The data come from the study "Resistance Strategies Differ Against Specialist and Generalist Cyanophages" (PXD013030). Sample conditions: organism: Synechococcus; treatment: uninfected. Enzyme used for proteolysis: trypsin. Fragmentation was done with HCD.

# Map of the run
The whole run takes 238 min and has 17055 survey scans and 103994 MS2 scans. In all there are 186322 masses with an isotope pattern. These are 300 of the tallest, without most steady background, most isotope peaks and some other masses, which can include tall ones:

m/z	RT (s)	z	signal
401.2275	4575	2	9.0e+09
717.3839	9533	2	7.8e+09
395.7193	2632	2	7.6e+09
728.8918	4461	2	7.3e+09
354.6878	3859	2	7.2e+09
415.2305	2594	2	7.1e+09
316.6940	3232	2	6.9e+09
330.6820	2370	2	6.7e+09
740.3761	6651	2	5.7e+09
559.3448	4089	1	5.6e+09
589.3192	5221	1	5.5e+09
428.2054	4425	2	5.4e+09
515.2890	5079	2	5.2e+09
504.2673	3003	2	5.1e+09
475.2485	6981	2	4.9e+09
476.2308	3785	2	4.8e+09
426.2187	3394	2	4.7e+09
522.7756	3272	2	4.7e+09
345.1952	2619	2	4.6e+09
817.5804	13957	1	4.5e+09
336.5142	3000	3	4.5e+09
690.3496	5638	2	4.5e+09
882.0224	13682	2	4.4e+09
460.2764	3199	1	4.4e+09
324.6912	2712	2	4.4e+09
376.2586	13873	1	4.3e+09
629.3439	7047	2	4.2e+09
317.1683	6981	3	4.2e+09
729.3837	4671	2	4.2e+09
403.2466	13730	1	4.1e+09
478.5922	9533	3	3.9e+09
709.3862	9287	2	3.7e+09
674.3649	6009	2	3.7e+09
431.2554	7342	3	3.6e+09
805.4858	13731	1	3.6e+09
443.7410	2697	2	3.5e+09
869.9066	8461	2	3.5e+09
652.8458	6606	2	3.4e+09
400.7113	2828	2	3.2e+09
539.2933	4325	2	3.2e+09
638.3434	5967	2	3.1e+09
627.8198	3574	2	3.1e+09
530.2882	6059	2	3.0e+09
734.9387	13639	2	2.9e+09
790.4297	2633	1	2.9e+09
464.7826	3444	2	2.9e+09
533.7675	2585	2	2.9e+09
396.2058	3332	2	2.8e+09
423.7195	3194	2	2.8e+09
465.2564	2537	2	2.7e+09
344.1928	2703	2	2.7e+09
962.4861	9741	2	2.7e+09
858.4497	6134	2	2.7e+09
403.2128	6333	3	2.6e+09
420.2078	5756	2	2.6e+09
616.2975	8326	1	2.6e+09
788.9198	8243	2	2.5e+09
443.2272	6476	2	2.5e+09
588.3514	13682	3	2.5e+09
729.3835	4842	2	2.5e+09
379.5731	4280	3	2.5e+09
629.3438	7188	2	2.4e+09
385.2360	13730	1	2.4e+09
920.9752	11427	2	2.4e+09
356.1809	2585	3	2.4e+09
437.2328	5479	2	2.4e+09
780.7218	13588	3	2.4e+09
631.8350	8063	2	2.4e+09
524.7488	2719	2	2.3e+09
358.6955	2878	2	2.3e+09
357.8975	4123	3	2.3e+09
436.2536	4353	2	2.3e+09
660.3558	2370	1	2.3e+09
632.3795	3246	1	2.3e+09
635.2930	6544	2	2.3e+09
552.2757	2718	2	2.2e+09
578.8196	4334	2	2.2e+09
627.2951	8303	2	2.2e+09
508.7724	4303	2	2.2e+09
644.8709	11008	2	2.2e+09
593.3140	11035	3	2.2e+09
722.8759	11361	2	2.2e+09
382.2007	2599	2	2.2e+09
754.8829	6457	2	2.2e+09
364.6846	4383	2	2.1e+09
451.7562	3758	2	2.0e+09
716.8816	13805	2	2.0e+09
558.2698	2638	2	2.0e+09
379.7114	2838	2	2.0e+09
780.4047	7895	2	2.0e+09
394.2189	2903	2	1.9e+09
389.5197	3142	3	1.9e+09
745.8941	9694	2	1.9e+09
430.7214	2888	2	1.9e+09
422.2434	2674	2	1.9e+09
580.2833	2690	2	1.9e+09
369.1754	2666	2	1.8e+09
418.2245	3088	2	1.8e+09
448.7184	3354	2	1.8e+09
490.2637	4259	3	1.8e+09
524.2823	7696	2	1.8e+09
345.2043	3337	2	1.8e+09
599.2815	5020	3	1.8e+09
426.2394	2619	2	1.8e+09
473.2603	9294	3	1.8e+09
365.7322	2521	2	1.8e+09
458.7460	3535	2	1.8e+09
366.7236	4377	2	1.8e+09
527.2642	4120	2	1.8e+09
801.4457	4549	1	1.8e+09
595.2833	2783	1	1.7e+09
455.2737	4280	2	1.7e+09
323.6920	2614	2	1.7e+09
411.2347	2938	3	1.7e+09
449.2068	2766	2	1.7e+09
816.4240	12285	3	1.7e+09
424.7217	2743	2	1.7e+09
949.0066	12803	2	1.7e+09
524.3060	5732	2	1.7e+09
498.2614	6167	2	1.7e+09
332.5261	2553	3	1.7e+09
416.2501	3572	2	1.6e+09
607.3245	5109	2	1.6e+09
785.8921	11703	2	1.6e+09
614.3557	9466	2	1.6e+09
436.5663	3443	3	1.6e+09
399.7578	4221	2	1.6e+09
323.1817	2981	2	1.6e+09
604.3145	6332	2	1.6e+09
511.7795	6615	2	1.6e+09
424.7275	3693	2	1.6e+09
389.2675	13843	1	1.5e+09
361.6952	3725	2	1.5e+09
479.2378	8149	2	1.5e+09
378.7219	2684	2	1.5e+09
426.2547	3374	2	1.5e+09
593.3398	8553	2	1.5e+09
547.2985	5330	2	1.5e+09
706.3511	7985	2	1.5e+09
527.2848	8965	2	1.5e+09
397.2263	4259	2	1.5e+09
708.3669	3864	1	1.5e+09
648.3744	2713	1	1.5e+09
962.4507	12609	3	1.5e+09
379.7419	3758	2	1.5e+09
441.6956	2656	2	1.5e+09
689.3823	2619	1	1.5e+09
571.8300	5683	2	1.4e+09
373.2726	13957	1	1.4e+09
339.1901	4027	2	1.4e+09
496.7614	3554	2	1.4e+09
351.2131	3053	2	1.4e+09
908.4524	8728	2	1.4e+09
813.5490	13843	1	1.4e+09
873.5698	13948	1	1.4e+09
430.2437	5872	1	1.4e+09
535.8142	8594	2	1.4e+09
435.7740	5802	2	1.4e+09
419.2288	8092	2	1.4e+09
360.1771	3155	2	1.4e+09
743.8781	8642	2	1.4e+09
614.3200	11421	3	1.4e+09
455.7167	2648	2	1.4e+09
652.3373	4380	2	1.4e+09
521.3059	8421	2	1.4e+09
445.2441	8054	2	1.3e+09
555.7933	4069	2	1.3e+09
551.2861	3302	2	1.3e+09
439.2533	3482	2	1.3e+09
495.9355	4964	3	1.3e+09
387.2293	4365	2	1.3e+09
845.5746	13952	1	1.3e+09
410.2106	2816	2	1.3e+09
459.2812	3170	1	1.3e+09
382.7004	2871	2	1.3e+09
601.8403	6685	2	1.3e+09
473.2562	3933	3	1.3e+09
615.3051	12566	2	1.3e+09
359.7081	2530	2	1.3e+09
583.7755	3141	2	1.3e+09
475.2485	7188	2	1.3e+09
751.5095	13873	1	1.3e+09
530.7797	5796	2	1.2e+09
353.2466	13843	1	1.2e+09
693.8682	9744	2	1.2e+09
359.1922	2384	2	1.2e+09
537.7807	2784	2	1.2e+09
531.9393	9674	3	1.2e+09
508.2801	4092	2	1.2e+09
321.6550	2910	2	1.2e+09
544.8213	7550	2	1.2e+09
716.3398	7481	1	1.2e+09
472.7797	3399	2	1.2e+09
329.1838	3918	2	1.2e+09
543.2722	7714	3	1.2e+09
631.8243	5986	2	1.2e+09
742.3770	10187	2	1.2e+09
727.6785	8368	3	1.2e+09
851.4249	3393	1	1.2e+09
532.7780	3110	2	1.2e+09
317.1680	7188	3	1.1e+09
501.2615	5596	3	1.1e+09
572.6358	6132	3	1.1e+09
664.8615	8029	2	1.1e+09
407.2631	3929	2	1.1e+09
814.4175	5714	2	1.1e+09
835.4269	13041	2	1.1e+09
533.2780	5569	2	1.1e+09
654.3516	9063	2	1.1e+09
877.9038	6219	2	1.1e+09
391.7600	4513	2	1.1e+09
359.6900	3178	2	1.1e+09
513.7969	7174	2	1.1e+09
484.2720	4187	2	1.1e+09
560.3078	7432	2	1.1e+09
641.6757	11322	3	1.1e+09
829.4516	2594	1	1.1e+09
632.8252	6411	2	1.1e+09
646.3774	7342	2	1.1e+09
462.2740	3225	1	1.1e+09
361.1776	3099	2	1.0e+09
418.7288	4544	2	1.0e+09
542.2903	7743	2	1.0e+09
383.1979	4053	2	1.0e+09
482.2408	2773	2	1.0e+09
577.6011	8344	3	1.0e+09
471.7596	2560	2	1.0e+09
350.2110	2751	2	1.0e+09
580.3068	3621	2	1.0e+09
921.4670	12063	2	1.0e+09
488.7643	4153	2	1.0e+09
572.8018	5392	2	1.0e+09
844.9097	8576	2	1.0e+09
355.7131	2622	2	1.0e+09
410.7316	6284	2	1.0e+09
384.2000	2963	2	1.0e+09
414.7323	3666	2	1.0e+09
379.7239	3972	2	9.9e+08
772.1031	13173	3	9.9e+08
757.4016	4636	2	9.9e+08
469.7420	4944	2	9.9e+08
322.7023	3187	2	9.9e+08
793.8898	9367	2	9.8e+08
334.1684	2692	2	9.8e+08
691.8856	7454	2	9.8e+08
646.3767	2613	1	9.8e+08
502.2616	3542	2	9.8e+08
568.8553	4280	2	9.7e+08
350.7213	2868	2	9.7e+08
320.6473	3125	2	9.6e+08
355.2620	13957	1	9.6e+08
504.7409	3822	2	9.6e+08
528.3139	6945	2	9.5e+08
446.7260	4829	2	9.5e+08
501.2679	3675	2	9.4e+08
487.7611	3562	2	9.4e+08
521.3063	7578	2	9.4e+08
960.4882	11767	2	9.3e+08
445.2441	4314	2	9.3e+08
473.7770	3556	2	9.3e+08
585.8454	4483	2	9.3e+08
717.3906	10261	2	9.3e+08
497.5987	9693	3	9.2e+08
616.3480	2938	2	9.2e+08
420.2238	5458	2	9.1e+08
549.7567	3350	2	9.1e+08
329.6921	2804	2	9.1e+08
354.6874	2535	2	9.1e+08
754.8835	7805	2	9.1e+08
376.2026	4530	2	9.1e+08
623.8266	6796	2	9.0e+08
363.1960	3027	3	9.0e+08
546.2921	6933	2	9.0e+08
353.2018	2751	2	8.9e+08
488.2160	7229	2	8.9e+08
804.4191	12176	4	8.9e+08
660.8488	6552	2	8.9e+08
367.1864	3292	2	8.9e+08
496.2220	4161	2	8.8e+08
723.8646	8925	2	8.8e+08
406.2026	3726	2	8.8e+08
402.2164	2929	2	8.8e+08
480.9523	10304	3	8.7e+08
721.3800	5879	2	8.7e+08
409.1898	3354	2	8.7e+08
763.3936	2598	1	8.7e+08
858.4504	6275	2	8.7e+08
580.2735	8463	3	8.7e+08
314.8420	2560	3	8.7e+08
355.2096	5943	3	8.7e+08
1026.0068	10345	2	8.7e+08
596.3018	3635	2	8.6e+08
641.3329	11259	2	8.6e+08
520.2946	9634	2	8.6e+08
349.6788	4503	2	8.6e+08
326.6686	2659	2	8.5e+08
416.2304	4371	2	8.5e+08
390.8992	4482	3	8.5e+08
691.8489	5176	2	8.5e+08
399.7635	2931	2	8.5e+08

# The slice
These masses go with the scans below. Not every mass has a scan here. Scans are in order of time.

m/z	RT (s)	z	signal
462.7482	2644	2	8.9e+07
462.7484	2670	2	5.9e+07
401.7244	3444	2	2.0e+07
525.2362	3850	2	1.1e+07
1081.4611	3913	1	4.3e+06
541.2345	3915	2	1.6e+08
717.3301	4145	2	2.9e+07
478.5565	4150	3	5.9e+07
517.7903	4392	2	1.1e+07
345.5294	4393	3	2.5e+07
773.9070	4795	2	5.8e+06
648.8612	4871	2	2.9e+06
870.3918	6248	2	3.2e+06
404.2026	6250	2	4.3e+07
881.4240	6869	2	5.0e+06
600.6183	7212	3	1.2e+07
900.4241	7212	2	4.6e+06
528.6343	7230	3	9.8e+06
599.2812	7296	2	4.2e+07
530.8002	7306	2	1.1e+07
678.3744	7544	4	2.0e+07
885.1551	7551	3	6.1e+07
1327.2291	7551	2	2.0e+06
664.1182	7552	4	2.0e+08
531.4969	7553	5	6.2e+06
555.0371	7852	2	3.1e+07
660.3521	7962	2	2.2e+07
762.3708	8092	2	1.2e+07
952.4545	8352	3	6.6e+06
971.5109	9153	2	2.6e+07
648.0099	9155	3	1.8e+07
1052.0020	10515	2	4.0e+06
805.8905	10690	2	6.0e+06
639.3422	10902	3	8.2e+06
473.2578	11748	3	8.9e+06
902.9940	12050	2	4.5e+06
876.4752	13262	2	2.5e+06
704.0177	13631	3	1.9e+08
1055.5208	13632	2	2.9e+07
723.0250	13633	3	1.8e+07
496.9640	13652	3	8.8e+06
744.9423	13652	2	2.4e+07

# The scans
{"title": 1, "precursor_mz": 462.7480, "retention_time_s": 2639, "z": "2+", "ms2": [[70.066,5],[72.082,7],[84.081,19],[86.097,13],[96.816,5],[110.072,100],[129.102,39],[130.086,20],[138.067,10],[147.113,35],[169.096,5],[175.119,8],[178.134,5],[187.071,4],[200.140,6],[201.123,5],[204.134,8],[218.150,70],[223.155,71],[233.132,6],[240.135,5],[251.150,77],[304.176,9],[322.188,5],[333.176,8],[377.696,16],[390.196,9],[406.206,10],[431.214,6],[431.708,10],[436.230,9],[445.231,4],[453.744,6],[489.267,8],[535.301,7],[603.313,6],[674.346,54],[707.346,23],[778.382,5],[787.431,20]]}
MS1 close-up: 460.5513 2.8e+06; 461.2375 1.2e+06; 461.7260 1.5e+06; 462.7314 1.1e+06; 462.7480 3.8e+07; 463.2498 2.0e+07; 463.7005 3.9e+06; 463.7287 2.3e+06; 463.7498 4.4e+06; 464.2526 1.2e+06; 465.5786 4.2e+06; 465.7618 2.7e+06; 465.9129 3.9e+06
Sequence: QVNLHDAK, toss-up
Matched peaks: 72.082 (imm V), 84.081 (imm K-NH3), 86.097 (imm L/I), 110.072 (imm H), 129.102 (y1-H2O+), 130.086 (y1-NH3+), 147.113 (y1+), 187.071 (internal-DA), 200.140 (a2+), 201.123 (y2-NH3+), 218.150 (y2+), 223.155 (internal-LH-CO), 251.150 (internal-LH), 333.176 (y3+), 453.744 (precursor-H2O++), 707.346 (b6+), 778.382 (b7+)

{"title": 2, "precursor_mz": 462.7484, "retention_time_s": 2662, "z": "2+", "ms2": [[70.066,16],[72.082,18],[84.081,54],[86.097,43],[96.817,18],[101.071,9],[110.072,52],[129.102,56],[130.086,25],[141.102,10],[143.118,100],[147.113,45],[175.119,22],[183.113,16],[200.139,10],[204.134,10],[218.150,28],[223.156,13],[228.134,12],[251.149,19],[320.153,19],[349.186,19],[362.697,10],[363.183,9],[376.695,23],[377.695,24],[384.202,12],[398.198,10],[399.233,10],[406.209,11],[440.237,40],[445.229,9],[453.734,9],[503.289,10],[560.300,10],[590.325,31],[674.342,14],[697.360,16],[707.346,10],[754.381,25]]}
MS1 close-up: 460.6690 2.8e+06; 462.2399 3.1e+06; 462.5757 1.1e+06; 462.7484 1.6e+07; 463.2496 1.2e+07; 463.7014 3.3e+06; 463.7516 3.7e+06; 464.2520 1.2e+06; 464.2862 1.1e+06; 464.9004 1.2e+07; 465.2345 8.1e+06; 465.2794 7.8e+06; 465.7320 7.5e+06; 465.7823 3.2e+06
Sequence: none found

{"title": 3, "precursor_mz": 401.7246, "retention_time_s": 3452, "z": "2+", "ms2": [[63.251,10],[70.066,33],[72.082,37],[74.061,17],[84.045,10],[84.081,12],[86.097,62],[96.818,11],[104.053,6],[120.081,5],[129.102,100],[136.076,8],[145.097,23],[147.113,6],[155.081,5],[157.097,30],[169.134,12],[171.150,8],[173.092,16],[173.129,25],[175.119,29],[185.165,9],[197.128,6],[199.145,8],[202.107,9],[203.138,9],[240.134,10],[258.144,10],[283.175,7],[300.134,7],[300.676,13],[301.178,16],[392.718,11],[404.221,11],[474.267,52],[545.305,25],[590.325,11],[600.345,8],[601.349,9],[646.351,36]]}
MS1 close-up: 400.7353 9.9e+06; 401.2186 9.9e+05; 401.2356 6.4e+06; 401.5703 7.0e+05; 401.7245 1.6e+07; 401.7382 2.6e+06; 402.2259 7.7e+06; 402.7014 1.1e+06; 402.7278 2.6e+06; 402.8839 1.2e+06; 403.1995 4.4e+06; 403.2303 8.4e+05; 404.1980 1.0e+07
Sequence: GVTAGLER, near certain
Matched peaks: 72.082 (imm V), 74.061 (imm T), 84.045 (imm E-H2O), 86.097 (imm L/I), 129.102 (a2+), 145.097 (internal-TA-CO), 155.081 (internal-TA-H2O), 157.097 (b2+), 173.092 (internal-TA), 175.119 (y1+), 240.134 (b3-H2O+), 258.144 (b3+), 392.718 (precursor-H2O++), 474.267 (y4+), 545.305 (y5+), 646.351 (y6+)

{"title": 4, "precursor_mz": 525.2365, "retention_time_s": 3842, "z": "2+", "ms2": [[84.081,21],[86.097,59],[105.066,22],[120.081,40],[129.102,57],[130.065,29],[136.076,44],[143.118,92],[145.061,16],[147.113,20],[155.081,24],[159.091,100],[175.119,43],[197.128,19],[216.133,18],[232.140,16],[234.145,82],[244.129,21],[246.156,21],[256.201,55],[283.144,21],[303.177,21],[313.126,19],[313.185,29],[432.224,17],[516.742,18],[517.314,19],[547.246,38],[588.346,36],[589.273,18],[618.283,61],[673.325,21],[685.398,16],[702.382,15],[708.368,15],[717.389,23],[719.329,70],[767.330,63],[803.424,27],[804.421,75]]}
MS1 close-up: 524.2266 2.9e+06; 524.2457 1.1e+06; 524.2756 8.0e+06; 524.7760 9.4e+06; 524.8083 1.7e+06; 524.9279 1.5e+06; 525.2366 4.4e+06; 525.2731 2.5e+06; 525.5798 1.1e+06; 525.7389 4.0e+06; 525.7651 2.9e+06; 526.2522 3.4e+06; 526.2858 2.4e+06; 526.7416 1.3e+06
Sequence: GSWTADEAGR, near certain
Matched peaks: 145.061 (b2+), 159.091 (imm W), 175.119 (y1+), 232.140 (y2+), 303.177 (y3+), 313.126 (b3-H2O+), 432.224 (y4+), 547.246 (y5+), 618.283 (y6+), 719.329 (y7+)

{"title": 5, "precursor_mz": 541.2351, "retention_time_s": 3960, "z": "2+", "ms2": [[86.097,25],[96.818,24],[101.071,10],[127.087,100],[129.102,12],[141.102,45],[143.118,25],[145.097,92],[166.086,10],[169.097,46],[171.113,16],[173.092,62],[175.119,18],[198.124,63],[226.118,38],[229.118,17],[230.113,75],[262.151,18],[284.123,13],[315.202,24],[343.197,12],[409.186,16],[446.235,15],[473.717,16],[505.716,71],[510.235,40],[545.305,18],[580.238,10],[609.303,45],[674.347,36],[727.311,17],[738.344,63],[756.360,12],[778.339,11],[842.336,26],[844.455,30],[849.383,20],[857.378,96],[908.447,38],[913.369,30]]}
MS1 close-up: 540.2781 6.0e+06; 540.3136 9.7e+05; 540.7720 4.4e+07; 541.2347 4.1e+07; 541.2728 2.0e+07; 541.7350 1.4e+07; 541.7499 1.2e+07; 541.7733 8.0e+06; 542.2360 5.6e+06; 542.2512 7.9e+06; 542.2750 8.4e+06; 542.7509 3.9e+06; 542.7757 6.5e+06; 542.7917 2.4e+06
Sequence: APADFEEM[+15.9949]R, near certain
Matched peaks: 141.102 (a2+), 169.097 (b2+), 175.119 (y1+), 473.717 (y8-CH4SO++), 505.716 (y8++), 580.238 (y4+), 727.311 (y5+), 778.339 (y6-CH4SO+), 842.336 (y6+), 913.369 (y7+)

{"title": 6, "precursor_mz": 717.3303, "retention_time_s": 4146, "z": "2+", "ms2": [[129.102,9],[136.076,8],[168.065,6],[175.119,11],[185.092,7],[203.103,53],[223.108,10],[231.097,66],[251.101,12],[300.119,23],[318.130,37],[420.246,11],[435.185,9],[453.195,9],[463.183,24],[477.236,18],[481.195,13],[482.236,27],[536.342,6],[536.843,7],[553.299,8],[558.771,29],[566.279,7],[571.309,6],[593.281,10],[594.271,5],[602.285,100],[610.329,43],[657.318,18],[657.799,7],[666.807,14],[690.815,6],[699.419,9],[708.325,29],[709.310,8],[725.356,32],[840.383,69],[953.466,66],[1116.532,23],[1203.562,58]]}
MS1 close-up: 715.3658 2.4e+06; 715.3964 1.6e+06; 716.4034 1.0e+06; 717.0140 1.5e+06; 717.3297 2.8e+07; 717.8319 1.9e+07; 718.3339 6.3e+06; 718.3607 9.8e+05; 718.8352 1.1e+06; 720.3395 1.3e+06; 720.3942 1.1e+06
Sequence: TESYIDDKGSYR, near certain
Matched peaks: 136.076 (imm Y), 175.119 (y1+), 203.103 (a2+), 223.108 (internal-SY-CO), 231.097 (b2+), 251.101 (internal-SY), 300.119 (b3-H2O+), 318.130 (b3+), 453.195 (a4+), 463.183 (b4-H2O+), 477.236 (y8++), 481.195 (b4+), 482.236 (y4+), 558.771 (y9++), 566.279 (a5+), 593.281 (y10-H2O++), 594.271 (b5+), 602.285 (y10++), 610.329 (y5+), 657.799 (y11-H2O++), 666.807 (y11++), 708.325 (precursor-H2O++), 709.310 (b6+), 725.356 (y6+), 840.383 (y7+), 953.466 (y8+), 1116.532 (y9+), 1203.562 (y10+)

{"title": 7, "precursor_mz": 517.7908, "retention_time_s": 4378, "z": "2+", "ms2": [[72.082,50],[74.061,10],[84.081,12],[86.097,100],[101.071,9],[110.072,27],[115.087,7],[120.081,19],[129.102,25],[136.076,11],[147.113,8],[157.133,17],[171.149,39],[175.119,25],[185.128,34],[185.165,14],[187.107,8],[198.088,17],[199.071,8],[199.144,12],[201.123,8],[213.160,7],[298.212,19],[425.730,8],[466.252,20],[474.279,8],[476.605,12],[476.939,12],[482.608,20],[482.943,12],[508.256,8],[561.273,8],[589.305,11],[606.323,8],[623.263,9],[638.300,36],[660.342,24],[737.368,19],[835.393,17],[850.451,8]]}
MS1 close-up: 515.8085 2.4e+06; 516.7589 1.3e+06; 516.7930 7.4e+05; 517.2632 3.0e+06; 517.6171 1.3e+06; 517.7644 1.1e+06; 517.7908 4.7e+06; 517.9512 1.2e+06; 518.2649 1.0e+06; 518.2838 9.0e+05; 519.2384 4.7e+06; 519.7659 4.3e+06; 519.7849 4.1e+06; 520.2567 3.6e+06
Sequence: LALVGDGPHR, near certain
Matched peaks: 72.082 (imm V), 86.097 (imm L/I), 110.072 (imm H), 157.133 (a2+), 175.119 (y1+), 185.128 (b2+), 185.165 (internal-LV-CO), 213.160 (internal-LV), 298.212 (b3+), 425.730 (y8++), 466.252 (y4+), 638.300 (y6+), 737.368 (y7+), 850.451 (y8+)

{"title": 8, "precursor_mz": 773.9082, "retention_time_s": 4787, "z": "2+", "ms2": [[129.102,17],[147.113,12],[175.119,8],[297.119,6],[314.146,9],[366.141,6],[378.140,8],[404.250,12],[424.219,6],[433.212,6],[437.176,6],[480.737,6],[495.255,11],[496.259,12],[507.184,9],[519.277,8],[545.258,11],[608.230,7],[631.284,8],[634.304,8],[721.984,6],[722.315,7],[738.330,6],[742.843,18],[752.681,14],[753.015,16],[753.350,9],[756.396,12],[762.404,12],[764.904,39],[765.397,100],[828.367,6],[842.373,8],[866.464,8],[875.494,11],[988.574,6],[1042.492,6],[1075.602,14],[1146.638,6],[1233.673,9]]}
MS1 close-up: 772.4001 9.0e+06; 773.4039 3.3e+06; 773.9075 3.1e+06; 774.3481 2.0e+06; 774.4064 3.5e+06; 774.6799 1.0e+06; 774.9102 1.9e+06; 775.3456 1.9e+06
Sequence: QGQSASLIKDDGSIK, near certain
Matched peaks: 129.102 (y1-H2O+), 147.113 (y1+), 297.119 (b3-NH3+), 314.146 (b3+), 404.250 (y4+), 519.277 (y5+), 634.304 (y6+), 762.404 (y7+), 764.904 (precursor-H2O++), 765.397 (precursor-NH3++), 875.494 (y8+), 988.574 (y9+), 1075.602 (y10+), 1146.638 (y11+), 1233.673 (y12+)

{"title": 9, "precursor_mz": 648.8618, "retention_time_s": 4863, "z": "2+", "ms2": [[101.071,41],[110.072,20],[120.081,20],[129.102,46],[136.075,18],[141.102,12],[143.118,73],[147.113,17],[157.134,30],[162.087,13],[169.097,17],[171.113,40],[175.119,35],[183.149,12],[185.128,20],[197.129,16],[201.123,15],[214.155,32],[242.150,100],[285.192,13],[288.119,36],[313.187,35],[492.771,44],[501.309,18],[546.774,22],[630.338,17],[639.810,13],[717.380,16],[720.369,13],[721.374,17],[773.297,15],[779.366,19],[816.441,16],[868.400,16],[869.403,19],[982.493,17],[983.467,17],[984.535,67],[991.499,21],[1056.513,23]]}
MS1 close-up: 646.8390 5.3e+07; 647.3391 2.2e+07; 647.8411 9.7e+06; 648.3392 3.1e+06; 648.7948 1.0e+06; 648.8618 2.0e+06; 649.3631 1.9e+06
Sequence: AVAAPAVSQ[+0.9840]PVASK, near certain
Matched peaks: 129.102 (y1-H2O+), 141.102 (internal-AP-CO), 143.118 (a2+), 147.113 (y1+), 169.097 (internal-AP), 171.113 (b2+), 197.129 (internal-PV), 214.155 (a3+), 242.150 (b3+), 285.192 (a4+), 313.187 (b4+), 492.771 (y10++), 717.380 (y7+), 816.441 (y8+), 984.535 (y10+)

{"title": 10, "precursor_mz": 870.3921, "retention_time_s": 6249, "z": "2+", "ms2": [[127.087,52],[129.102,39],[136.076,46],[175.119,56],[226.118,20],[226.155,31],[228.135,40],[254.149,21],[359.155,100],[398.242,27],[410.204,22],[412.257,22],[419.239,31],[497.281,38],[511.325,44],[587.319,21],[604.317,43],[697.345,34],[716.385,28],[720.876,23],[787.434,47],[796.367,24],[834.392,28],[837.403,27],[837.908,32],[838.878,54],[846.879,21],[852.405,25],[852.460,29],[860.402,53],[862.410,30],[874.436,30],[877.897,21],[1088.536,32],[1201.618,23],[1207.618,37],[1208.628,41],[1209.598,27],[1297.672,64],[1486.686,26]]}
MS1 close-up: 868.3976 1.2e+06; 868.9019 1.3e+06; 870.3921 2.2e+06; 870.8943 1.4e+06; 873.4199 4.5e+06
Sequence: not identified

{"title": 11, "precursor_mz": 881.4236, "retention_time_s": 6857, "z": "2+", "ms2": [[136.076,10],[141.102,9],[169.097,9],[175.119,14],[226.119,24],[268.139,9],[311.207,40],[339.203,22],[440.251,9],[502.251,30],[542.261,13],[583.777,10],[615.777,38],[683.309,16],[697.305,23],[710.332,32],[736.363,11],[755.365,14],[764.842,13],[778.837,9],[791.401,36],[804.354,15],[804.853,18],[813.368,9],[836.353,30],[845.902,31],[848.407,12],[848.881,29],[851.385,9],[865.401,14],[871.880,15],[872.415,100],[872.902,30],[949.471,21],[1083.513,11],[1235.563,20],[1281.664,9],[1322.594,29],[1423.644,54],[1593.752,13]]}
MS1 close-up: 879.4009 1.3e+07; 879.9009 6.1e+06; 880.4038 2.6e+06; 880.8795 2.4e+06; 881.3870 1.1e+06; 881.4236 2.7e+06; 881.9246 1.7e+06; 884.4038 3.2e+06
Sequence: APGITSGNDSAPLRGDAY, near certain
Matched peaks: 136.076 (imm Y), 141.102 (a2+), 169.097 (b2+), 226.119 (b3+), 311.207 (a4+), 339.203 (b4+), 440.251 (b5+), 755.365 (b16++), 791.401 (y7+), 813.368 (b9+), 845.902 (y17++), 872.415 (precursor-H2O++), 872.902 (precursor-NH3++), 949.471 (y9+), 1235.563 (y12+), 1322.594 (y13+), 1423.644 (y14+), 1593.752 (y16+)

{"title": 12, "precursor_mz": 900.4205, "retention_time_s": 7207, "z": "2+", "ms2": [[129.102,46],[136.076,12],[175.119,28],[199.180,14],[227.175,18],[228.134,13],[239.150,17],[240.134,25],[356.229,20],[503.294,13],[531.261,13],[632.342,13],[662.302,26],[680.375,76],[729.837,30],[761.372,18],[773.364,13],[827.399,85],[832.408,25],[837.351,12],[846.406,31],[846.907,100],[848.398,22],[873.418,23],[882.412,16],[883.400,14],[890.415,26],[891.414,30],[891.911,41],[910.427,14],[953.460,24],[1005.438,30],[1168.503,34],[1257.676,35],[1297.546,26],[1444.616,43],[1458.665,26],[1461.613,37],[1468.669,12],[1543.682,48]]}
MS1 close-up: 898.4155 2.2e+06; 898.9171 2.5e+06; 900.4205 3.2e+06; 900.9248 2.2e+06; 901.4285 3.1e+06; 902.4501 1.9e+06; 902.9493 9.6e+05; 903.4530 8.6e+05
Sequence: KQVFEYDEVMNNQR, near certain
Matched peaks: 136.076 (imm Y), 175.119 (y1+), 228.134 (internal-QV), 239.150 (b2-H2O+), 240.134 (b2-NH3+), 356.229 (b3+), 503.294 (b4+), 531.261 (y4+), 632.342 (b5+), 662.302 (y5+), 761.372 (y6+), 890.415 (y7+), 891.414 (precursor-H2O++), 891.911 (precursor-NH3++), 910.427 (b7+), 1005.438 (y8+), 1168.503 (y9+), 1297.546 (y10+), 1444.616 (y11+), 1543.682 (y12+)

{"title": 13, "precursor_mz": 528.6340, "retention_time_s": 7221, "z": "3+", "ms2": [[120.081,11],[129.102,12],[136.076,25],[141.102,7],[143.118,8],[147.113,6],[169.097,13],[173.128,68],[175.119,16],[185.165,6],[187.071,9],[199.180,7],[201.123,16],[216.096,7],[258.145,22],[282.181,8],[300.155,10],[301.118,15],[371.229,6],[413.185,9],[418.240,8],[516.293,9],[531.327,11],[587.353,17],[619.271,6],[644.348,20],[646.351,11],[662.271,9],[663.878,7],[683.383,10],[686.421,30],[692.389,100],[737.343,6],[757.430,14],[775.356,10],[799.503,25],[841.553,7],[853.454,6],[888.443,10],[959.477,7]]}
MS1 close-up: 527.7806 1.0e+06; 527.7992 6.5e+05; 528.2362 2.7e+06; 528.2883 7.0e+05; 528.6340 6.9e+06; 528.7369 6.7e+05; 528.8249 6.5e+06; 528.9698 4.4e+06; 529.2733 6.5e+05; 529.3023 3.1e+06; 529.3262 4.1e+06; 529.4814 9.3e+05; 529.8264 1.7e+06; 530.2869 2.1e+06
Sequence: SLGTGRPAVVDLATAR, very likely
Matched peaks: 141.102 (internal-PA-CO), 169.097 (internal-PA), 173.128 (a2+), 175.119 (y1+), 201.123 (b2+), 216.096 (internal-GTG), 258.145 (b3+), 300.155 (internal-DLA), 418.240 (y4+), 531.327 (y5+), 646.351 (y6+), 663.878 (y13++), 683.383 (y14-H2O++), 692.389 (y14++)

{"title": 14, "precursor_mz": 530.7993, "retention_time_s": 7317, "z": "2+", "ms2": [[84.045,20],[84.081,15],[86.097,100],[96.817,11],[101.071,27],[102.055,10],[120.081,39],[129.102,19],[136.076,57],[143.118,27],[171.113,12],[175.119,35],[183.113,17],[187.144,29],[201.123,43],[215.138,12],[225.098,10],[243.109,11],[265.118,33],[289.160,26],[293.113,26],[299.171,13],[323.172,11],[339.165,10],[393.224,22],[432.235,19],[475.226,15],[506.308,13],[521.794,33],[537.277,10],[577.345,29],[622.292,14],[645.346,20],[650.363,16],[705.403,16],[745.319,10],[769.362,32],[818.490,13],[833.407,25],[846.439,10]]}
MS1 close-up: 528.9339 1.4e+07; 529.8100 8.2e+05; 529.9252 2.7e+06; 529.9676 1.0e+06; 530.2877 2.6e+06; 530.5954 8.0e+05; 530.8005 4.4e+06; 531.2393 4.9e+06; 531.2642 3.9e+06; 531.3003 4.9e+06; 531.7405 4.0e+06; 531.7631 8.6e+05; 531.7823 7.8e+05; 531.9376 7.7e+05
Sequence: QNLQAIAFR, near certain
Matched peaks: 84.045 (imm Q-NH3), 86.097 (imm L/I), 101.071 (a1+), 120.081 (imm F), 175.119 (y1+), 225.098 (b2-H2O+), 243.109 (b2+), 339.165 (b3-NH3+), 393.224 (y3+), 506.308 (y4+), 521.794 (precursor-H2O++), 537.277 (b5-H2O+), 577.345 (y5+), 650.363 (b6-H2O+), 705.403 (y6+), 818.490 (y7+)

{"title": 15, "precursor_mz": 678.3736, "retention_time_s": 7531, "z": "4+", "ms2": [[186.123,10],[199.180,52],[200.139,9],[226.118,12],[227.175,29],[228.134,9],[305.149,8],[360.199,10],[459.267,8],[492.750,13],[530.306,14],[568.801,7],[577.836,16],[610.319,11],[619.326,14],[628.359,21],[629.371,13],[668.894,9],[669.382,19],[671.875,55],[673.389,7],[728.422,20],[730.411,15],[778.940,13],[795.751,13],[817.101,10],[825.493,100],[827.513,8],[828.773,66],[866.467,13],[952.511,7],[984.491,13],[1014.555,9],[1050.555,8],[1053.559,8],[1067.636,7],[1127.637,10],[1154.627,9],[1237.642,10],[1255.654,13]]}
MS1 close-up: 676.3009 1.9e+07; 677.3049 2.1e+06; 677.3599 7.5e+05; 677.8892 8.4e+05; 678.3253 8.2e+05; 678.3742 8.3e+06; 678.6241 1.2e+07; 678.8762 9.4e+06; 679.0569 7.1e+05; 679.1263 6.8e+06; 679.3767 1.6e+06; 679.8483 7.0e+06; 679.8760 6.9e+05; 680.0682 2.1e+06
Sequence: LLVERPEDTTTLSTSGK[+57.0215]PVVAVGQR, likely
Matched peaks: 199.180 (a2+), 227.175 (b2+), 228.134 (internal-AVG), 360.199 (y3+), 459.267 (y4+), 530.306 (y5+), 568.801 (b10-H2O++), 577.836 (y11++), 619.326 (b11-H2O++), 628.359 (y12++), 629.371 (y6+), 671.875 (y13++), 728.422 (y14++), 778.940 (y15++), 795.751 (y22+++), 825.493 (y8+), 828.773 (y23+++), 866.467 (y24+++), 952.511 (b8+), 1050.555 (y20++), 1053.559 (b9+), 1067.636 (y10+), 1237.642 (b11-H2O+), 1255.654 (b11+)

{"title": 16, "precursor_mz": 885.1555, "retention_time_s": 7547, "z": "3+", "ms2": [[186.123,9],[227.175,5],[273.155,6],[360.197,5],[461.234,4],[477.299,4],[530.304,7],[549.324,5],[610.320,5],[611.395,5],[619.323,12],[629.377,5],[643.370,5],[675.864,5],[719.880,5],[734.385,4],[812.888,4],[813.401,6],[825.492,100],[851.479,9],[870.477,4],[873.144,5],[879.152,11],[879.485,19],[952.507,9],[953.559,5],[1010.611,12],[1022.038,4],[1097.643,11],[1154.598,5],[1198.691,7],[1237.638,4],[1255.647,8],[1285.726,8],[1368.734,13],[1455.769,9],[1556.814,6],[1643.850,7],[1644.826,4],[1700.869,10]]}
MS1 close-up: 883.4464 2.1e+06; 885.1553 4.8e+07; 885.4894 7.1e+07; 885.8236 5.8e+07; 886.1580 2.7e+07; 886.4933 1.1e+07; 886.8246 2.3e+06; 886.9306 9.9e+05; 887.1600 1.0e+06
Sequence: LLVERPEDTTTLSTSGKPVVAVGQR, near certain
Matched peaks: 186.123 (internal-GK), 227.175 (b2+), 273.155 (internal-SGK), 360.197 (y3+), 477.299 (y9++), 530.304 (y5+), 549.324 (y11++), 619.323 (b11-H2O++), 629.377 (y6+), 643.370 (y13++), 675.864 (b12-H2O++), 719.880 (b13-NH3++), 825.492 (y8+), 851.479 (y17++), 879.152 (precursor-H2O+++), 879.485 (precursor-NH3+++), 952.507 (b8+), 1010.611 (y10+), 1022.038 (y20++), 1097.643 (y11+), 1154.598 (b10+), 1198.691 (y12+), 1237.638 (b11-H2O+), 1255.647 (b11+), 1285.726 (y13+), 1368.734 (b12+), 1455.769 (b13+), 1556.814 (b14+), 1643.850 (b15+), 1700.869 (b16+)

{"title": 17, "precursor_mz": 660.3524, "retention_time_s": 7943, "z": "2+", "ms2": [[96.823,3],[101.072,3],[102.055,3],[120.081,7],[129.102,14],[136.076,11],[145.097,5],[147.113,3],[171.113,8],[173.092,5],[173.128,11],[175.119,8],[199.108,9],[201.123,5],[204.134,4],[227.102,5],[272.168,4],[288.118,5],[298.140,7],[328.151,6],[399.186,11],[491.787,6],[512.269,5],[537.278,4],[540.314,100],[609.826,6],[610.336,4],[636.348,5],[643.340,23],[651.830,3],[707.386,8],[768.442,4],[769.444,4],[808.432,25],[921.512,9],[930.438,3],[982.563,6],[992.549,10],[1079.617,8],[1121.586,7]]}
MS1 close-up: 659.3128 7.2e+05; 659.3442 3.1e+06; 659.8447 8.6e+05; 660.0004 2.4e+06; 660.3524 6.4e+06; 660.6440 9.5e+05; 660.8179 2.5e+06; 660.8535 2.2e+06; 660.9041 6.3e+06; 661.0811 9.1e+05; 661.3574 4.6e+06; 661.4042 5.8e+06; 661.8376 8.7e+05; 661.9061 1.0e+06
Sequence: TPEAITAVNTFR, near certain
Matched peaks: 102.055 (imm E), 120.081 (imm F), 171.113 (a2+), 175.119 (y1+), 199.108 (b2+), 298.140 (internal-PEA), 328.151 (b3+), 399.186 (b4+), 512.269 (b5+), 537.278 (y4+), 609.826 (y11++), 636.348 (y5+), 651.830 (precursor-NH3++), 707.386 (y6+), 808.432 (y7+), 921.512 (y8+), 992.549 (y9+), 1121.586 (y10+)

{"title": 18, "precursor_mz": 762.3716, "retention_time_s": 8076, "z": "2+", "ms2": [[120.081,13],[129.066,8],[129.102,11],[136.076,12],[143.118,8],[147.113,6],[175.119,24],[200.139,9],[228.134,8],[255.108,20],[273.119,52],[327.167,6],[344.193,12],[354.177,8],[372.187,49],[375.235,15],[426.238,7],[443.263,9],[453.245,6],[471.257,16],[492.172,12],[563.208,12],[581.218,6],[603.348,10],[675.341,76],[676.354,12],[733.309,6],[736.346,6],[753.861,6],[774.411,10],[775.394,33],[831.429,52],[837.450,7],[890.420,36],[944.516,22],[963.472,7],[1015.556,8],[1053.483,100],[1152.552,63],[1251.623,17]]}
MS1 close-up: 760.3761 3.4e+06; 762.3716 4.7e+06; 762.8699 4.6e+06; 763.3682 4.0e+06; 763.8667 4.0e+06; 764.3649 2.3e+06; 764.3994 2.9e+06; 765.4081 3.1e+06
Sequence: GSQVVYDGDLDSLR, near certain
Matched peaks: 136.076 (imm Y), 175.119 (y1+), 200.139 (internal-QV-CO), 228.134 (internal-QV), 255.108 (b3-H2O+), 273.119 (b3+), 344.193 (a4+), 354.177 (b4-H2O+), 372.187 (b4+), 375.235 (y3+), 443.263 (a5+), 453.245 (b5-H2O+), 471.257 (b5+), 603.348 (y5+), 753.861 (precursor-NH3++), 775.394 (y7+), 890.420 (y8+), 1053.483 (y9+), 1152.552 (y10+), 1251.623 (y11+)

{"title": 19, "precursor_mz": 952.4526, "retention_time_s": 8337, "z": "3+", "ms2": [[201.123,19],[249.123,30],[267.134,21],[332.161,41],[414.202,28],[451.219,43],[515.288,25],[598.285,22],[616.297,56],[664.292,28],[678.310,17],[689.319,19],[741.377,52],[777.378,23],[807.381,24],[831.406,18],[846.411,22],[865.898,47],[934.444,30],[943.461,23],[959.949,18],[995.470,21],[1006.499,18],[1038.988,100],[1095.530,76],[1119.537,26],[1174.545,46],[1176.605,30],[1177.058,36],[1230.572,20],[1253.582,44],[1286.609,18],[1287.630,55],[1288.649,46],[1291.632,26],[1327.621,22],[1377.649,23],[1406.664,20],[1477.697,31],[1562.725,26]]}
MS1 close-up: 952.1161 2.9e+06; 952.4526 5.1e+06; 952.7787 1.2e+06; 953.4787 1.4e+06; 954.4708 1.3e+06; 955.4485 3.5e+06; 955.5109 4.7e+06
Sequence: no confident match

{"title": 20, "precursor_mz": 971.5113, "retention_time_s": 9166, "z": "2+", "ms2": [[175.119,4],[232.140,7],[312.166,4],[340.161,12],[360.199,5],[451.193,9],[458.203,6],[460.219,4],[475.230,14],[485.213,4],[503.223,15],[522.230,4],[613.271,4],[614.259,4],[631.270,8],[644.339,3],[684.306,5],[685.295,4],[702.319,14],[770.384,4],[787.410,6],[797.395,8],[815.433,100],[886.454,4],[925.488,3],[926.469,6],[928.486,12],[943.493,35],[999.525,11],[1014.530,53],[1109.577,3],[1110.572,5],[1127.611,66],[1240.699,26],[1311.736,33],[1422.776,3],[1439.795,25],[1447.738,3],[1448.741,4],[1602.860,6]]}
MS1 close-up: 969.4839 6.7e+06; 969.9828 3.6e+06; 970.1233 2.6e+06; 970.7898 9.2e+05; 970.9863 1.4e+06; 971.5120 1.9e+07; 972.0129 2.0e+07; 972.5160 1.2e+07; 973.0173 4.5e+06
Sequence: GGGPAYQAILAQPSGTLQGR, near certain
Matched peaks: 175.119 (y1+), 232.140 (y2+), 312.166 (a5+), 340.161 (b5+), 360.199 (y3+), 460.219 (internal-PAYQ), 475.230 (a6+), 485.213 (b6-H2O+), 503.223 (b6+), 613.271 (b7-H2O+), 614.259 (b7-NH3+), 644.339 (internal-PAYQAI), 684.306 (b8-H2O+), 685.295 (b8-NH3+), 702.319 (b8+), 797.395 (b9-H2O+), 815.433 (y8+), 925.488 (y9-H2O+), 926.469 (y9-NH3+), 928.486 (b10+), 943.493 (y9+), 999.525 (b11+), 1014.530 (y10+), 1109.577 (b12-H2O+), 1127.611 (y11+), 1240.699 (y12+), 1311.736 (y13+), 1422.776 (y14-NH3+), 1439.795 (y14+), 1602.860 (y15+)

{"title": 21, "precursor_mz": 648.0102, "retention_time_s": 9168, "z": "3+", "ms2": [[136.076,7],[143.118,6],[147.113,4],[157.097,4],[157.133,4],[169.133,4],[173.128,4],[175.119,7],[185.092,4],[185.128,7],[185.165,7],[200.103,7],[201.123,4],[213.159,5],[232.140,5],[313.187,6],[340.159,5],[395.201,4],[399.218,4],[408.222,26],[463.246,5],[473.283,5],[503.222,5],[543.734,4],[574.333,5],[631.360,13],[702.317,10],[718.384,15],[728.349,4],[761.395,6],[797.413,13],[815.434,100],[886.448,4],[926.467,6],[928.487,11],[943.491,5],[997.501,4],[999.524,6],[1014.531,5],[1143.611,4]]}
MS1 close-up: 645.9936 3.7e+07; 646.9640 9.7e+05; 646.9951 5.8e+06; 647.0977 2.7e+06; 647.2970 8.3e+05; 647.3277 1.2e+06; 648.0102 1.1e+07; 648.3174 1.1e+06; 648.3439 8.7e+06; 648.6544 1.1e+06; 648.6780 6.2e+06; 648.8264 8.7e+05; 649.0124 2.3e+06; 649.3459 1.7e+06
The same neutral mass as scan 20, in a different charge state and at about the same time. Recurring here: that scan's b8+, b10+, b11+, y1+, y2+, y8+, y9+ and y10+.
Sequence: GGGPAYQAILAQPSGTLQGR, near certain
Matched peaks: 136.076 (imm Y), 157.097 (internal-PS-CO), 157.133 (internal-AI-CO), 175.119 (y1+), 185.092 (internal-PS), 185.128 (internal-AI), 200.103 (internal-QA), 232.140 (y2+), 313.187 (internal-QAI), 340.159 (b5+), 399.218 (y8-H2O++), 408.222 (y8++), 463.246 (y9-H2O++), 473.283 (y4+), 503.222 (b6+), 574.333 (y5+), 702.317 (b8+), 718.384 (y7+), 815.434 (y8+), 926.467 (y9-NH3+), 928.487 (b10+), 943.491 (y9+), 997.501 (y10-NH3+), 999.524 (b11+), 1014.531 (y10+)

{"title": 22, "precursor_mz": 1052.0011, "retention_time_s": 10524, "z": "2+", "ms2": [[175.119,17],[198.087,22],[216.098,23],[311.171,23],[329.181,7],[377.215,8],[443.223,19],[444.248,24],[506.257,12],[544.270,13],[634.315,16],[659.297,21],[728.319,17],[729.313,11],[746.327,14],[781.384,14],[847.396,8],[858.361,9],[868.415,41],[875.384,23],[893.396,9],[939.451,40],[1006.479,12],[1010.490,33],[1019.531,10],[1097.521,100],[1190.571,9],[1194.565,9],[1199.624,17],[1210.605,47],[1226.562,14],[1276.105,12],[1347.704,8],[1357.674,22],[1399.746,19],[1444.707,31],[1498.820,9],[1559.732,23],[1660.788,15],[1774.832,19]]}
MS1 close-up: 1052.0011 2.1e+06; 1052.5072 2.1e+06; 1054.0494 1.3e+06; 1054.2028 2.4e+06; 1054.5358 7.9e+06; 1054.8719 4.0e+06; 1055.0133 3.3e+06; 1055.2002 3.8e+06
Sequence: [+57.0215]-ASLNTDSFISAASFQETTR, likely
Matched peaks: 175.119 (y1+), 198.087 (b2-H2O+), 216.098 (b2+), 311.171 (b3-H2O+), 329.181 (b3+), 377.215 (y3+), 443.223 (b4+), 506.257 (y4+), 544.270 (b5+), 634.315 (y5+), 659.297 (b6+), 728.319 (b7-H2O+), 746.327 (b7+), 781.384 (y6+), 868.415 (y7+), 875.384 (b8-H2O+), 893.396 (b8+), 939.451 (y8+), 1006.479 (b9+), 1010.490 (y9+), 1097.521 (y10+), 1210.605 (y11+), 1357.674 (y12+), 1444.707 (y13+), 1559.732 (y14+), 1660.788 (y15+), 1774.832 (y16+)

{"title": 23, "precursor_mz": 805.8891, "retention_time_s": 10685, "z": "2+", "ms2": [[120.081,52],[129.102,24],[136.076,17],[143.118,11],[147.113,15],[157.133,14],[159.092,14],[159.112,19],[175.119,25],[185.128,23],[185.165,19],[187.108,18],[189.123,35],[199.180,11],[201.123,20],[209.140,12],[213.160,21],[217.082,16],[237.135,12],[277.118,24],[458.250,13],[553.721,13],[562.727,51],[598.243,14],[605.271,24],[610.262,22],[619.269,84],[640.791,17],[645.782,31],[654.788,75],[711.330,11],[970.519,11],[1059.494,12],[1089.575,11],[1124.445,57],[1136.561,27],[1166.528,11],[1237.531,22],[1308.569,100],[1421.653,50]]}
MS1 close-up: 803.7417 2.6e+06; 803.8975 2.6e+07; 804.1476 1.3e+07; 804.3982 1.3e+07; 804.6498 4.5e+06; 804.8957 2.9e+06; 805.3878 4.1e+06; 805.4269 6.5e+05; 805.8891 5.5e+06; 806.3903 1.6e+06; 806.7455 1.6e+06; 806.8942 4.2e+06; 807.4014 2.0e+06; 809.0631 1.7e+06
Sequence: SESSDRADFELALVA picked at isotope +1, very likely
Matched peaks: 120.081 (imm F), 157.133 (internal-LA-CO), 185.128 (internal-LA), 185.165 (internal-LV-CO), 189.123 (y2+), 213.160 (internal-LV), 217.082 (b2+), 277.118 (internal-FE), 553.721 (b10-H2O++), 562.727 (b10++), 610.262 (b11-H2O++), 619.269 (b11++), 645.782 (b12-H2O++), 654.788 (b12++), 711.330 (b13++), 1124.445 (b10+), 1237.531 (b11+), 1308.569 (b12+), 1421.653 (b13+)

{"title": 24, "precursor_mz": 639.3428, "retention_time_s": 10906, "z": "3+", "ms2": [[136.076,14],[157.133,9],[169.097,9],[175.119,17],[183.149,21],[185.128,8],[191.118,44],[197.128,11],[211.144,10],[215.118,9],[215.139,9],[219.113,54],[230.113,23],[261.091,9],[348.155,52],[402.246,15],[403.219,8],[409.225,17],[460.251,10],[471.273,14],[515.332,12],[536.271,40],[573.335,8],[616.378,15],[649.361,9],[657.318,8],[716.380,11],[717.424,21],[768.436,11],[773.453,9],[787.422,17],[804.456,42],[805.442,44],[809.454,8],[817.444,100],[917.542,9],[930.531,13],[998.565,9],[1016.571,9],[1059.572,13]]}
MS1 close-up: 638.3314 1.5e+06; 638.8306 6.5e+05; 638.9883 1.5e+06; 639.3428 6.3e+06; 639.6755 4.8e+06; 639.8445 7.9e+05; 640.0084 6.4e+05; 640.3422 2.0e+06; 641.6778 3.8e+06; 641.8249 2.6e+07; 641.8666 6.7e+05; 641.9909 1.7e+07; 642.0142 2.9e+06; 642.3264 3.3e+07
Sequence: TQLQGQ[+0.9840]VDQLSTTIINR, toss-up; else TQLQ[+0.9840]GQVDQLSTTIINR, long shot
Same sequence; the site is what is uncertain.
Matched peaks under the best match: 175.119 (y1+), 230.113 (b2+), 402.246 (y3+), 403.219 (internal-LSTT), 515.332 (y4+), 616.378 (y5+), 657.318 (b6+), 717.424 (y6+), 804.456 (y7+), 917.542 (y8+)

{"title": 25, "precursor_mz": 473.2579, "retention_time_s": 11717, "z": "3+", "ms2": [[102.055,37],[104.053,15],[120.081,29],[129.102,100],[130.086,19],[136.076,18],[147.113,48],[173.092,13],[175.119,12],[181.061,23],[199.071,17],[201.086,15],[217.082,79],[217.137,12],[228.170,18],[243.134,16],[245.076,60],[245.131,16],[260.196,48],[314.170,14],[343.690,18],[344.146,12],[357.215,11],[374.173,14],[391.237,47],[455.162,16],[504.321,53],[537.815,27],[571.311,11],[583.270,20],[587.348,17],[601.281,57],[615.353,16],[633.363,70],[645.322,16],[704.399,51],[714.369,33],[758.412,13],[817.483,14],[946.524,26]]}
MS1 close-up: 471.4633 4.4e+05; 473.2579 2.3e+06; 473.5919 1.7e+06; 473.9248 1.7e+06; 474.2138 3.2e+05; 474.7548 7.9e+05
Sequence: DEVKEIAEIMLK, near certain
Matched peaks: 102.055 (imm E), 104.053 (imm M), 129.102 (y1-H2O+), 130.086 (y1-NH3+), 147.113 (y1+), 173.092 (internal-AE-CO), 201.086 (internal-AE), 217.082 (a2+), 217.137 (internal-IM-CO), 228.170 (internal-VK), 243.134 (internal-EI), 245.076 (b2+), 245.131 (internal-IM), 260.196 (y2+), 314.170 (internal-EIA), 344.146 (b3+), 357.215 (internal-EVK), 374.173 (internal-EIM), 391.237 (y3+), 504.321 (y4+), 537.815 (y9++), 583.270 (b5-H2O+), 587.348 (y10++), 601.281 (b5+), 615.353 (y5-H2O+), 633.363 (y5+), 704.399 (y6+), 714.369 (b6+), 817.483 (y7+), 946.524 (y8+)

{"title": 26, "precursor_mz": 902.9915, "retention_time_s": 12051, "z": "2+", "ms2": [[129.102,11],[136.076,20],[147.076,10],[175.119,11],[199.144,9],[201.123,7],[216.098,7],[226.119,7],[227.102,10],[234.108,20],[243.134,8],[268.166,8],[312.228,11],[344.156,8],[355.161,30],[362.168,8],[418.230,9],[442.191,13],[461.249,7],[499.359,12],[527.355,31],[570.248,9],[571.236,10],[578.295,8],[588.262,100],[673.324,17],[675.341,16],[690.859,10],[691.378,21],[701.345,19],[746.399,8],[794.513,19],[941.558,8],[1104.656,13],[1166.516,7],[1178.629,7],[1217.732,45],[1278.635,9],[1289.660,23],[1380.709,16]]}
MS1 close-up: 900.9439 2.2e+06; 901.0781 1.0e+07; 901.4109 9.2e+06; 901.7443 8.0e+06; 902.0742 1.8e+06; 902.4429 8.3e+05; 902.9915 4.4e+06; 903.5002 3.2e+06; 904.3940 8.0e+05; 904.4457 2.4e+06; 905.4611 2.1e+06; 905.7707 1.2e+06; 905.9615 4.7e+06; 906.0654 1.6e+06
Sequence: KVSVIPAVFYLPEQSQ, very likely
Matched peaks: 136.076 (imm Y), 147.076 (y1+), 216.098 (y2-H2O+), 227.102 (internal-PE), 234.108 (y2+), 268.166 (internal-PAV), 344.156 (y3-H2O+), 355.161 (internal-PEQ), 362.168 (y3+), 442.191 (internal-PEQS), 499.359 (a5+), 527.355 (b5+), 570.248 (y5-H2O+), 571.236 (y5-NH3+), 578.295 (internal-PAVFY), 588.262 (y5+), 691.378 (internal-PAVFYL), 701.345 (y6+), 794.513 (b8+), 1217.732 (b11+), 1278.635 (y11+)

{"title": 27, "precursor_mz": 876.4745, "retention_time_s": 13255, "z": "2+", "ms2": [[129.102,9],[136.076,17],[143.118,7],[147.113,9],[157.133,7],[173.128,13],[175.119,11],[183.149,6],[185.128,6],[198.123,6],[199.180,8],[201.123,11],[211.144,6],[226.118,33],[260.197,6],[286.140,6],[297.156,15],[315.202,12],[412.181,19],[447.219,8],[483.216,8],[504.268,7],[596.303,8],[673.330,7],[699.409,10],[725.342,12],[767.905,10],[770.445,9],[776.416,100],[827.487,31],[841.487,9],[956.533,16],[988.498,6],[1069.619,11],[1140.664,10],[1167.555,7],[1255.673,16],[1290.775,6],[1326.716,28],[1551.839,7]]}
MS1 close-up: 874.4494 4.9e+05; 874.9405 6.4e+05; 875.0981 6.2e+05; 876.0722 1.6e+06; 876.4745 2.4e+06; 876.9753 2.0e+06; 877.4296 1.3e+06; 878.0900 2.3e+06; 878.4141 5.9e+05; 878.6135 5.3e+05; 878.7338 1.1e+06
Sequence: TVPQADALEPLLDELK, near certain
Matched peaks: 129.102 (y1-H2O+), 147.113 (y1+), 157.133 (internal-AL-CO), 173.128 (a2+), 183.149 (internal-PL-CO), 185.128 (internal-AL), 198.123 (internal-PQ-CO), 201.123 (b2+), 211.144 (internal-PL), 226.118 (internal-PQ), 260.197 (y2+), 297.156 (internal-PQA), 412.181 (internal-PQAD), 483.216 (internal-PQADA), 504.268 (y4+), 596.303 (internal-PQADAL), 767.905 (y14-NH3++), 776.416 (y14++), 827.487 (y7+), 956.533 (y8+), 1069.619 (y9+), 1140.664 (y10+), 1255.673 (y11+), 1326.716 (y12+), 1551.839 (y14+)

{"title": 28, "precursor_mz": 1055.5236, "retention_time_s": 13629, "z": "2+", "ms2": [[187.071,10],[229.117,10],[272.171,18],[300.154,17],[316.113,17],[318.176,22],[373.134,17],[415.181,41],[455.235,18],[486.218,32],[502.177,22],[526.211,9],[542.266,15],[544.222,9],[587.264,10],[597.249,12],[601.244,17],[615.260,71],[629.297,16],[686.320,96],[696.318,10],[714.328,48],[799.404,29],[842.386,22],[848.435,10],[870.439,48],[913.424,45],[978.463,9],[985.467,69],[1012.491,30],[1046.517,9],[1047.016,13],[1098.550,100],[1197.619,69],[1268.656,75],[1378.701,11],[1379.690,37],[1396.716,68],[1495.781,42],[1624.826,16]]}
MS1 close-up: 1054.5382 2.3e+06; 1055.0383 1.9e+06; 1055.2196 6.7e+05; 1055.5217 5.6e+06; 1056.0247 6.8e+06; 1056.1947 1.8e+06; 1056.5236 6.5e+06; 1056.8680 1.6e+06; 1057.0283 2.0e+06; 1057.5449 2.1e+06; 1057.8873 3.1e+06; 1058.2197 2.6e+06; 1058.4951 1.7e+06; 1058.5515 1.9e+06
Sequence: ADIDAEVQAVIDAIGSSHGGGK, near certain
Matched peaks: 187.071 (b2+), 229.117 (internal-DI), 300.154 (b3+), 316.113 (internal-DAE), 318.176 (y4+), 415.181 (b4+), 455.235 (y5+), 486.218 (b5+), 542.266 (y6+), 587.264 (a6+), 597.249 (b6-H2O+), 615.260 (b6+), 629.297 (y7+), 686.320 (y8+), 696.318 (b7-H2O+), 714.328 (b7+), 799.404 (y9+), 842.386 (b8+), 848.435 (y18++), 870.439 (y10+), 913.424 (b9+), 985.467 (y11+), 1012.491 (b10+), 1046.517 (precursor-H2O++), 1047.016 (precursor-NH3++), 1098.550 (y12+), 1197.619 (y13+), 1268.656 (y14+), 1378.701 (y15-H2O+), 1379.690 (y15-NH3+), 1396.716 (y15+), 1495.781 (y16+), 1624.826 (y17+)

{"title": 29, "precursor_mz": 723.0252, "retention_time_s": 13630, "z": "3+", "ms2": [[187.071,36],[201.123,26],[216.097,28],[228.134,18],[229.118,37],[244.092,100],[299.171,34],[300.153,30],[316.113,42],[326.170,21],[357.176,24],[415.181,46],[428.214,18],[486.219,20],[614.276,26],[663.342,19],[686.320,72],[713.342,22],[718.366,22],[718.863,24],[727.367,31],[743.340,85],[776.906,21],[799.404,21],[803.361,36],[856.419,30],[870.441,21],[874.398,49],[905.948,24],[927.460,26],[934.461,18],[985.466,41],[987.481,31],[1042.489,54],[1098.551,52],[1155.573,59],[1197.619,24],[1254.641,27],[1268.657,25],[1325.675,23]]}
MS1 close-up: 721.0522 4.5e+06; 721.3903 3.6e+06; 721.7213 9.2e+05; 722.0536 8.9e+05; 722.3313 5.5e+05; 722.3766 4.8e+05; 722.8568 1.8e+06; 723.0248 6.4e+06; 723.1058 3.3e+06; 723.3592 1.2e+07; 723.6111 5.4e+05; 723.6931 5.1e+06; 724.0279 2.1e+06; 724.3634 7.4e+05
Compared with scan 28, this peptide measures about 57.02 Da heavier. Shared peaks include that scan's b2+, b3+, b4+ and b5+. Shifted by that mass: scan 28's y7+ to 686.320, y8+ to 743.340, y9+ to 856.419, y10+ to 927.460, y11+ to 1042.489.
Sequence: ADIDAEVQAVIDAIGSSH[+57.0215]GGGK, toss-up
Matched peaks: 187.071 (b2+), 201.123 (internal-DI-CO), 228.134 (internal-VQ), 229.118 (internal-DI), 299.171 (internal-VQA), 300.153 (b3+), 316.113 (internal-DAE), 357.176 (internal-EVQ), 415.181 (b4+), 428.214 (internal-AEVQ), 486.219 (b5+), 663.342 (y14++), 686.320 (y7+), 718.366 (y15-H2O++), 718.863 (y15-NH3++), 727.367 (y15++), 743.340 (y8+), 776.906 (y16++), 856.419 (y9+), 927.460 (y10+), 934.461 (y19++), 1042.489 (y11+), 1155.573 (y12+), 1254.641 (y13+), 1325.675 (y14+)

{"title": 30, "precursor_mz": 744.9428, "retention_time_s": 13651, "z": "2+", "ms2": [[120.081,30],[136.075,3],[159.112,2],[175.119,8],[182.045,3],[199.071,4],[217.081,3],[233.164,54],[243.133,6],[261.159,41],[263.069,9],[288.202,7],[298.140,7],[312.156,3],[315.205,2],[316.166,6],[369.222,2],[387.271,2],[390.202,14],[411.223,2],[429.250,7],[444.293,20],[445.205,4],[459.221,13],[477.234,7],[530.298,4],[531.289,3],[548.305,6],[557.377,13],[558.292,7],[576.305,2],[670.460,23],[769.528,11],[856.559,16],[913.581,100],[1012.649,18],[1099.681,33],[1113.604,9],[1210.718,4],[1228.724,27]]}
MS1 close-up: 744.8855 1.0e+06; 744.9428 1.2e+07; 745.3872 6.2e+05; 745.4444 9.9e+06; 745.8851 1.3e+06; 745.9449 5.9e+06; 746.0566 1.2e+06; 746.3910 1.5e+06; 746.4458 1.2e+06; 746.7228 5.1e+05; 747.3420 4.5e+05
Sequence: FLESVGSVLLGVLR, near certain
Matched peaks: 120.081 (imm F), 175.119 (y1+), 199.071 (internal-ES-H2O), 217.081 (internal-ES), 233.164 (a2+), 243.133 (internal-LE), 261.159 (b2+), 288.202 (y2+), 387.271 (y3+), 390.202 (b3+), 444.293 (y4+), 459.221 (b4-H2O+), 477.234 (b4+), 548.305 (a5+), 557.377 (y5+), 558.292 (b5-H2O+), 576.305 (b5+), 670.460 (y6+), 769.528 (y7+), 856.559 (y8+), 913.581 (y9+), 1012.649 (y10+), 1099.681 (y11+), 1210.718 (y12-H2O+), 1228.724 (y12+)

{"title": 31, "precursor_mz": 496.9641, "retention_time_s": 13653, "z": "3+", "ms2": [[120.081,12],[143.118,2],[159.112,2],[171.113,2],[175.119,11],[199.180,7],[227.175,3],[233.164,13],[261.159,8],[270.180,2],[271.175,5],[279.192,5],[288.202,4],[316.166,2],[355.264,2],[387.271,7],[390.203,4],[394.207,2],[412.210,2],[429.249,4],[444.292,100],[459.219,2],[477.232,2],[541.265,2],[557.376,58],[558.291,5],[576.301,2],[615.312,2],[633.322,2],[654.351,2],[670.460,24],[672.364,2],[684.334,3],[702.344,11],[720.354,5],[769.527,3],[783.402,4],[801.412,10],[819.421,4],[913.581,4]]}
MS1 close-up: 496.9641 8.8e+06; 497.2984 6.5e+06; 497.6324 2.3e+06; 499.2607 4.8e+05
The same neutral mass as scan 30, at another charge and at about the same time. Shared peaks include that scan's y1+, y2+, y3+, y4+, y5+, y6+, y7+ and y9+.
Sequence: FLESVGSVLLGVLR, near certain
Matched peaks: 120.081 (imm F), 143.118 (internal-LG-CO), 171.113 (internal-LG), 175.119 (y1+), 199.180 (internal-LL-CO), 227.175 (internal-LL), 233.164 (a2+), 261.159 (b2+), 270.180 (internal-LGV), 271.175 (y2-NH3+), 279.192 (y5++), 288.202 (y2+), 387.271 (y3+), 390.203 (b3+), 444.292 (y4+), 459.219 (b4-H2O+), 477.232 (b4+), 557.376 (y5+), 558.291 (b5-H2O+), 576.301 (b5+), 615.312 (b6-H2O+), 633.322 (b6+), 670.460 (y6+), 702.344 (b7-H2O+), 720.354 (b7+), 769.527 (y7+), 801.412 (b8-H2O+), 819.421 (b8+), 913.581 (y9+)

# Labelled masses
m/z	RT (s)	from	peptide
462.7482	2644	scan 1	QVNLHDAK (uncertain)
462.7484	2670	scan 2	unknown
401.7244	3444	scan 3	GVTAGLER
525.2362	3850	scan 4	GSWTADEAGR
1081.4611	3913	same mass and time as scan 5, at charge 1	APADFEEM[+15.9949]R
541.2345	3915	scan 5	APADFEEM[+15.9949]R
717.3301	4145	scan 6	TESYIDDKGSYR
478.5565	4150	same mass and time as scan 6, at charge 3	TESYIDDKGSYR
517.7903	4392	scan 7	LALVGDGPHR
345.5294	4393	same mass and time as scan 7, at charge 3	LALVGDGPHR
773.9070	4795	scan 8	QGQSASLIKDDGSIK
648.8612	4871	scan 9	AVAAPAVSQ[+0.9840]PVASK
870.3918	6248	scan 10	unknown
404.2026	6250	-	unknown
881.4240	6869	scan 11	APGITSGNDSAPLRGDAY
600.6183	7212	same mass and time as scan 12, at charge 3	KQVFEYDEVMNNQR
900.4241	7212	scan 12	KQVFEYDEVMNNQR
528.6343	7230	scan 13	SLGTGRPAVVDLATAR
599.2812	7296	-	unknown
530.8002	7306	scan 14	QNLQAIAFR
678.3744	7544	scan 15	LLVERPEDTTTLSTSGK[+57.0215]PVVAVGQR (uncertain)
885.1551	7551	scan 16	LLVERPEDTTTLSTSGKPVVAVGQR
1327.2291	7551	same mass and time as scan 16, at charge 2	LLVERPEDTTTLSTSGKPVVAVGQR
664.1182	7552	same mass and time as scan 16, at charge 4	LLVERPEDTTTLSTSGKPVVAVGQR
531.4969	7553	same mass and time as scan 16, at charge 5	LLVERPEDTTTLSTSGKPVVAVGQR
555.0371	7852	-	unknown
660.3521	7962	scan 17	TPEAITAVNTFR
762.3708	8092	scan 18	GSQVVYDGDLDSLR
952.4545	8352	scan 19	unknown
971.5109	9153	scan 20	GGGPAYQAILAQPSGTLQGR
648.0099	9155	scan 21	GGGPAYQAILAQPSGTLQGR
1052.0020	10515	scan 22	[+57.0215]-ASLNTDSFISAASFQETTR (uncertain)
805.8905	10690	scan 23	SESSDRADFELALVA picked at isotope +1
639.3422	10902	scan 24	TQLQGQ[+0.9840]VDQLSTTIINR (site uncertain)
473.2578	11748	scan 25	DEVKEIAEIMLK
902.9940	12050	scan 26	KVSVIPAVFYLPEQSQ
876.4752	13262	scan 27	TVPQADALEPLLDELK
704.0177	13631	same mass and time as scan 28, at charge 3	ADIDAEVQAVIDAIGSSHGGGK
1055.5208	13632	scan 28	ADIDAEVQAVIDAIGSSHGGGK
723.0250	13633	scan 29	ADIDAEVQAVIDAIGSSH[+57.0215]GGGK (uncertain)
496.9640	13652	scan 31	FLESVGSVLLGVLR
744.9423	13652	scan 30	FLESVGSVLLGVLR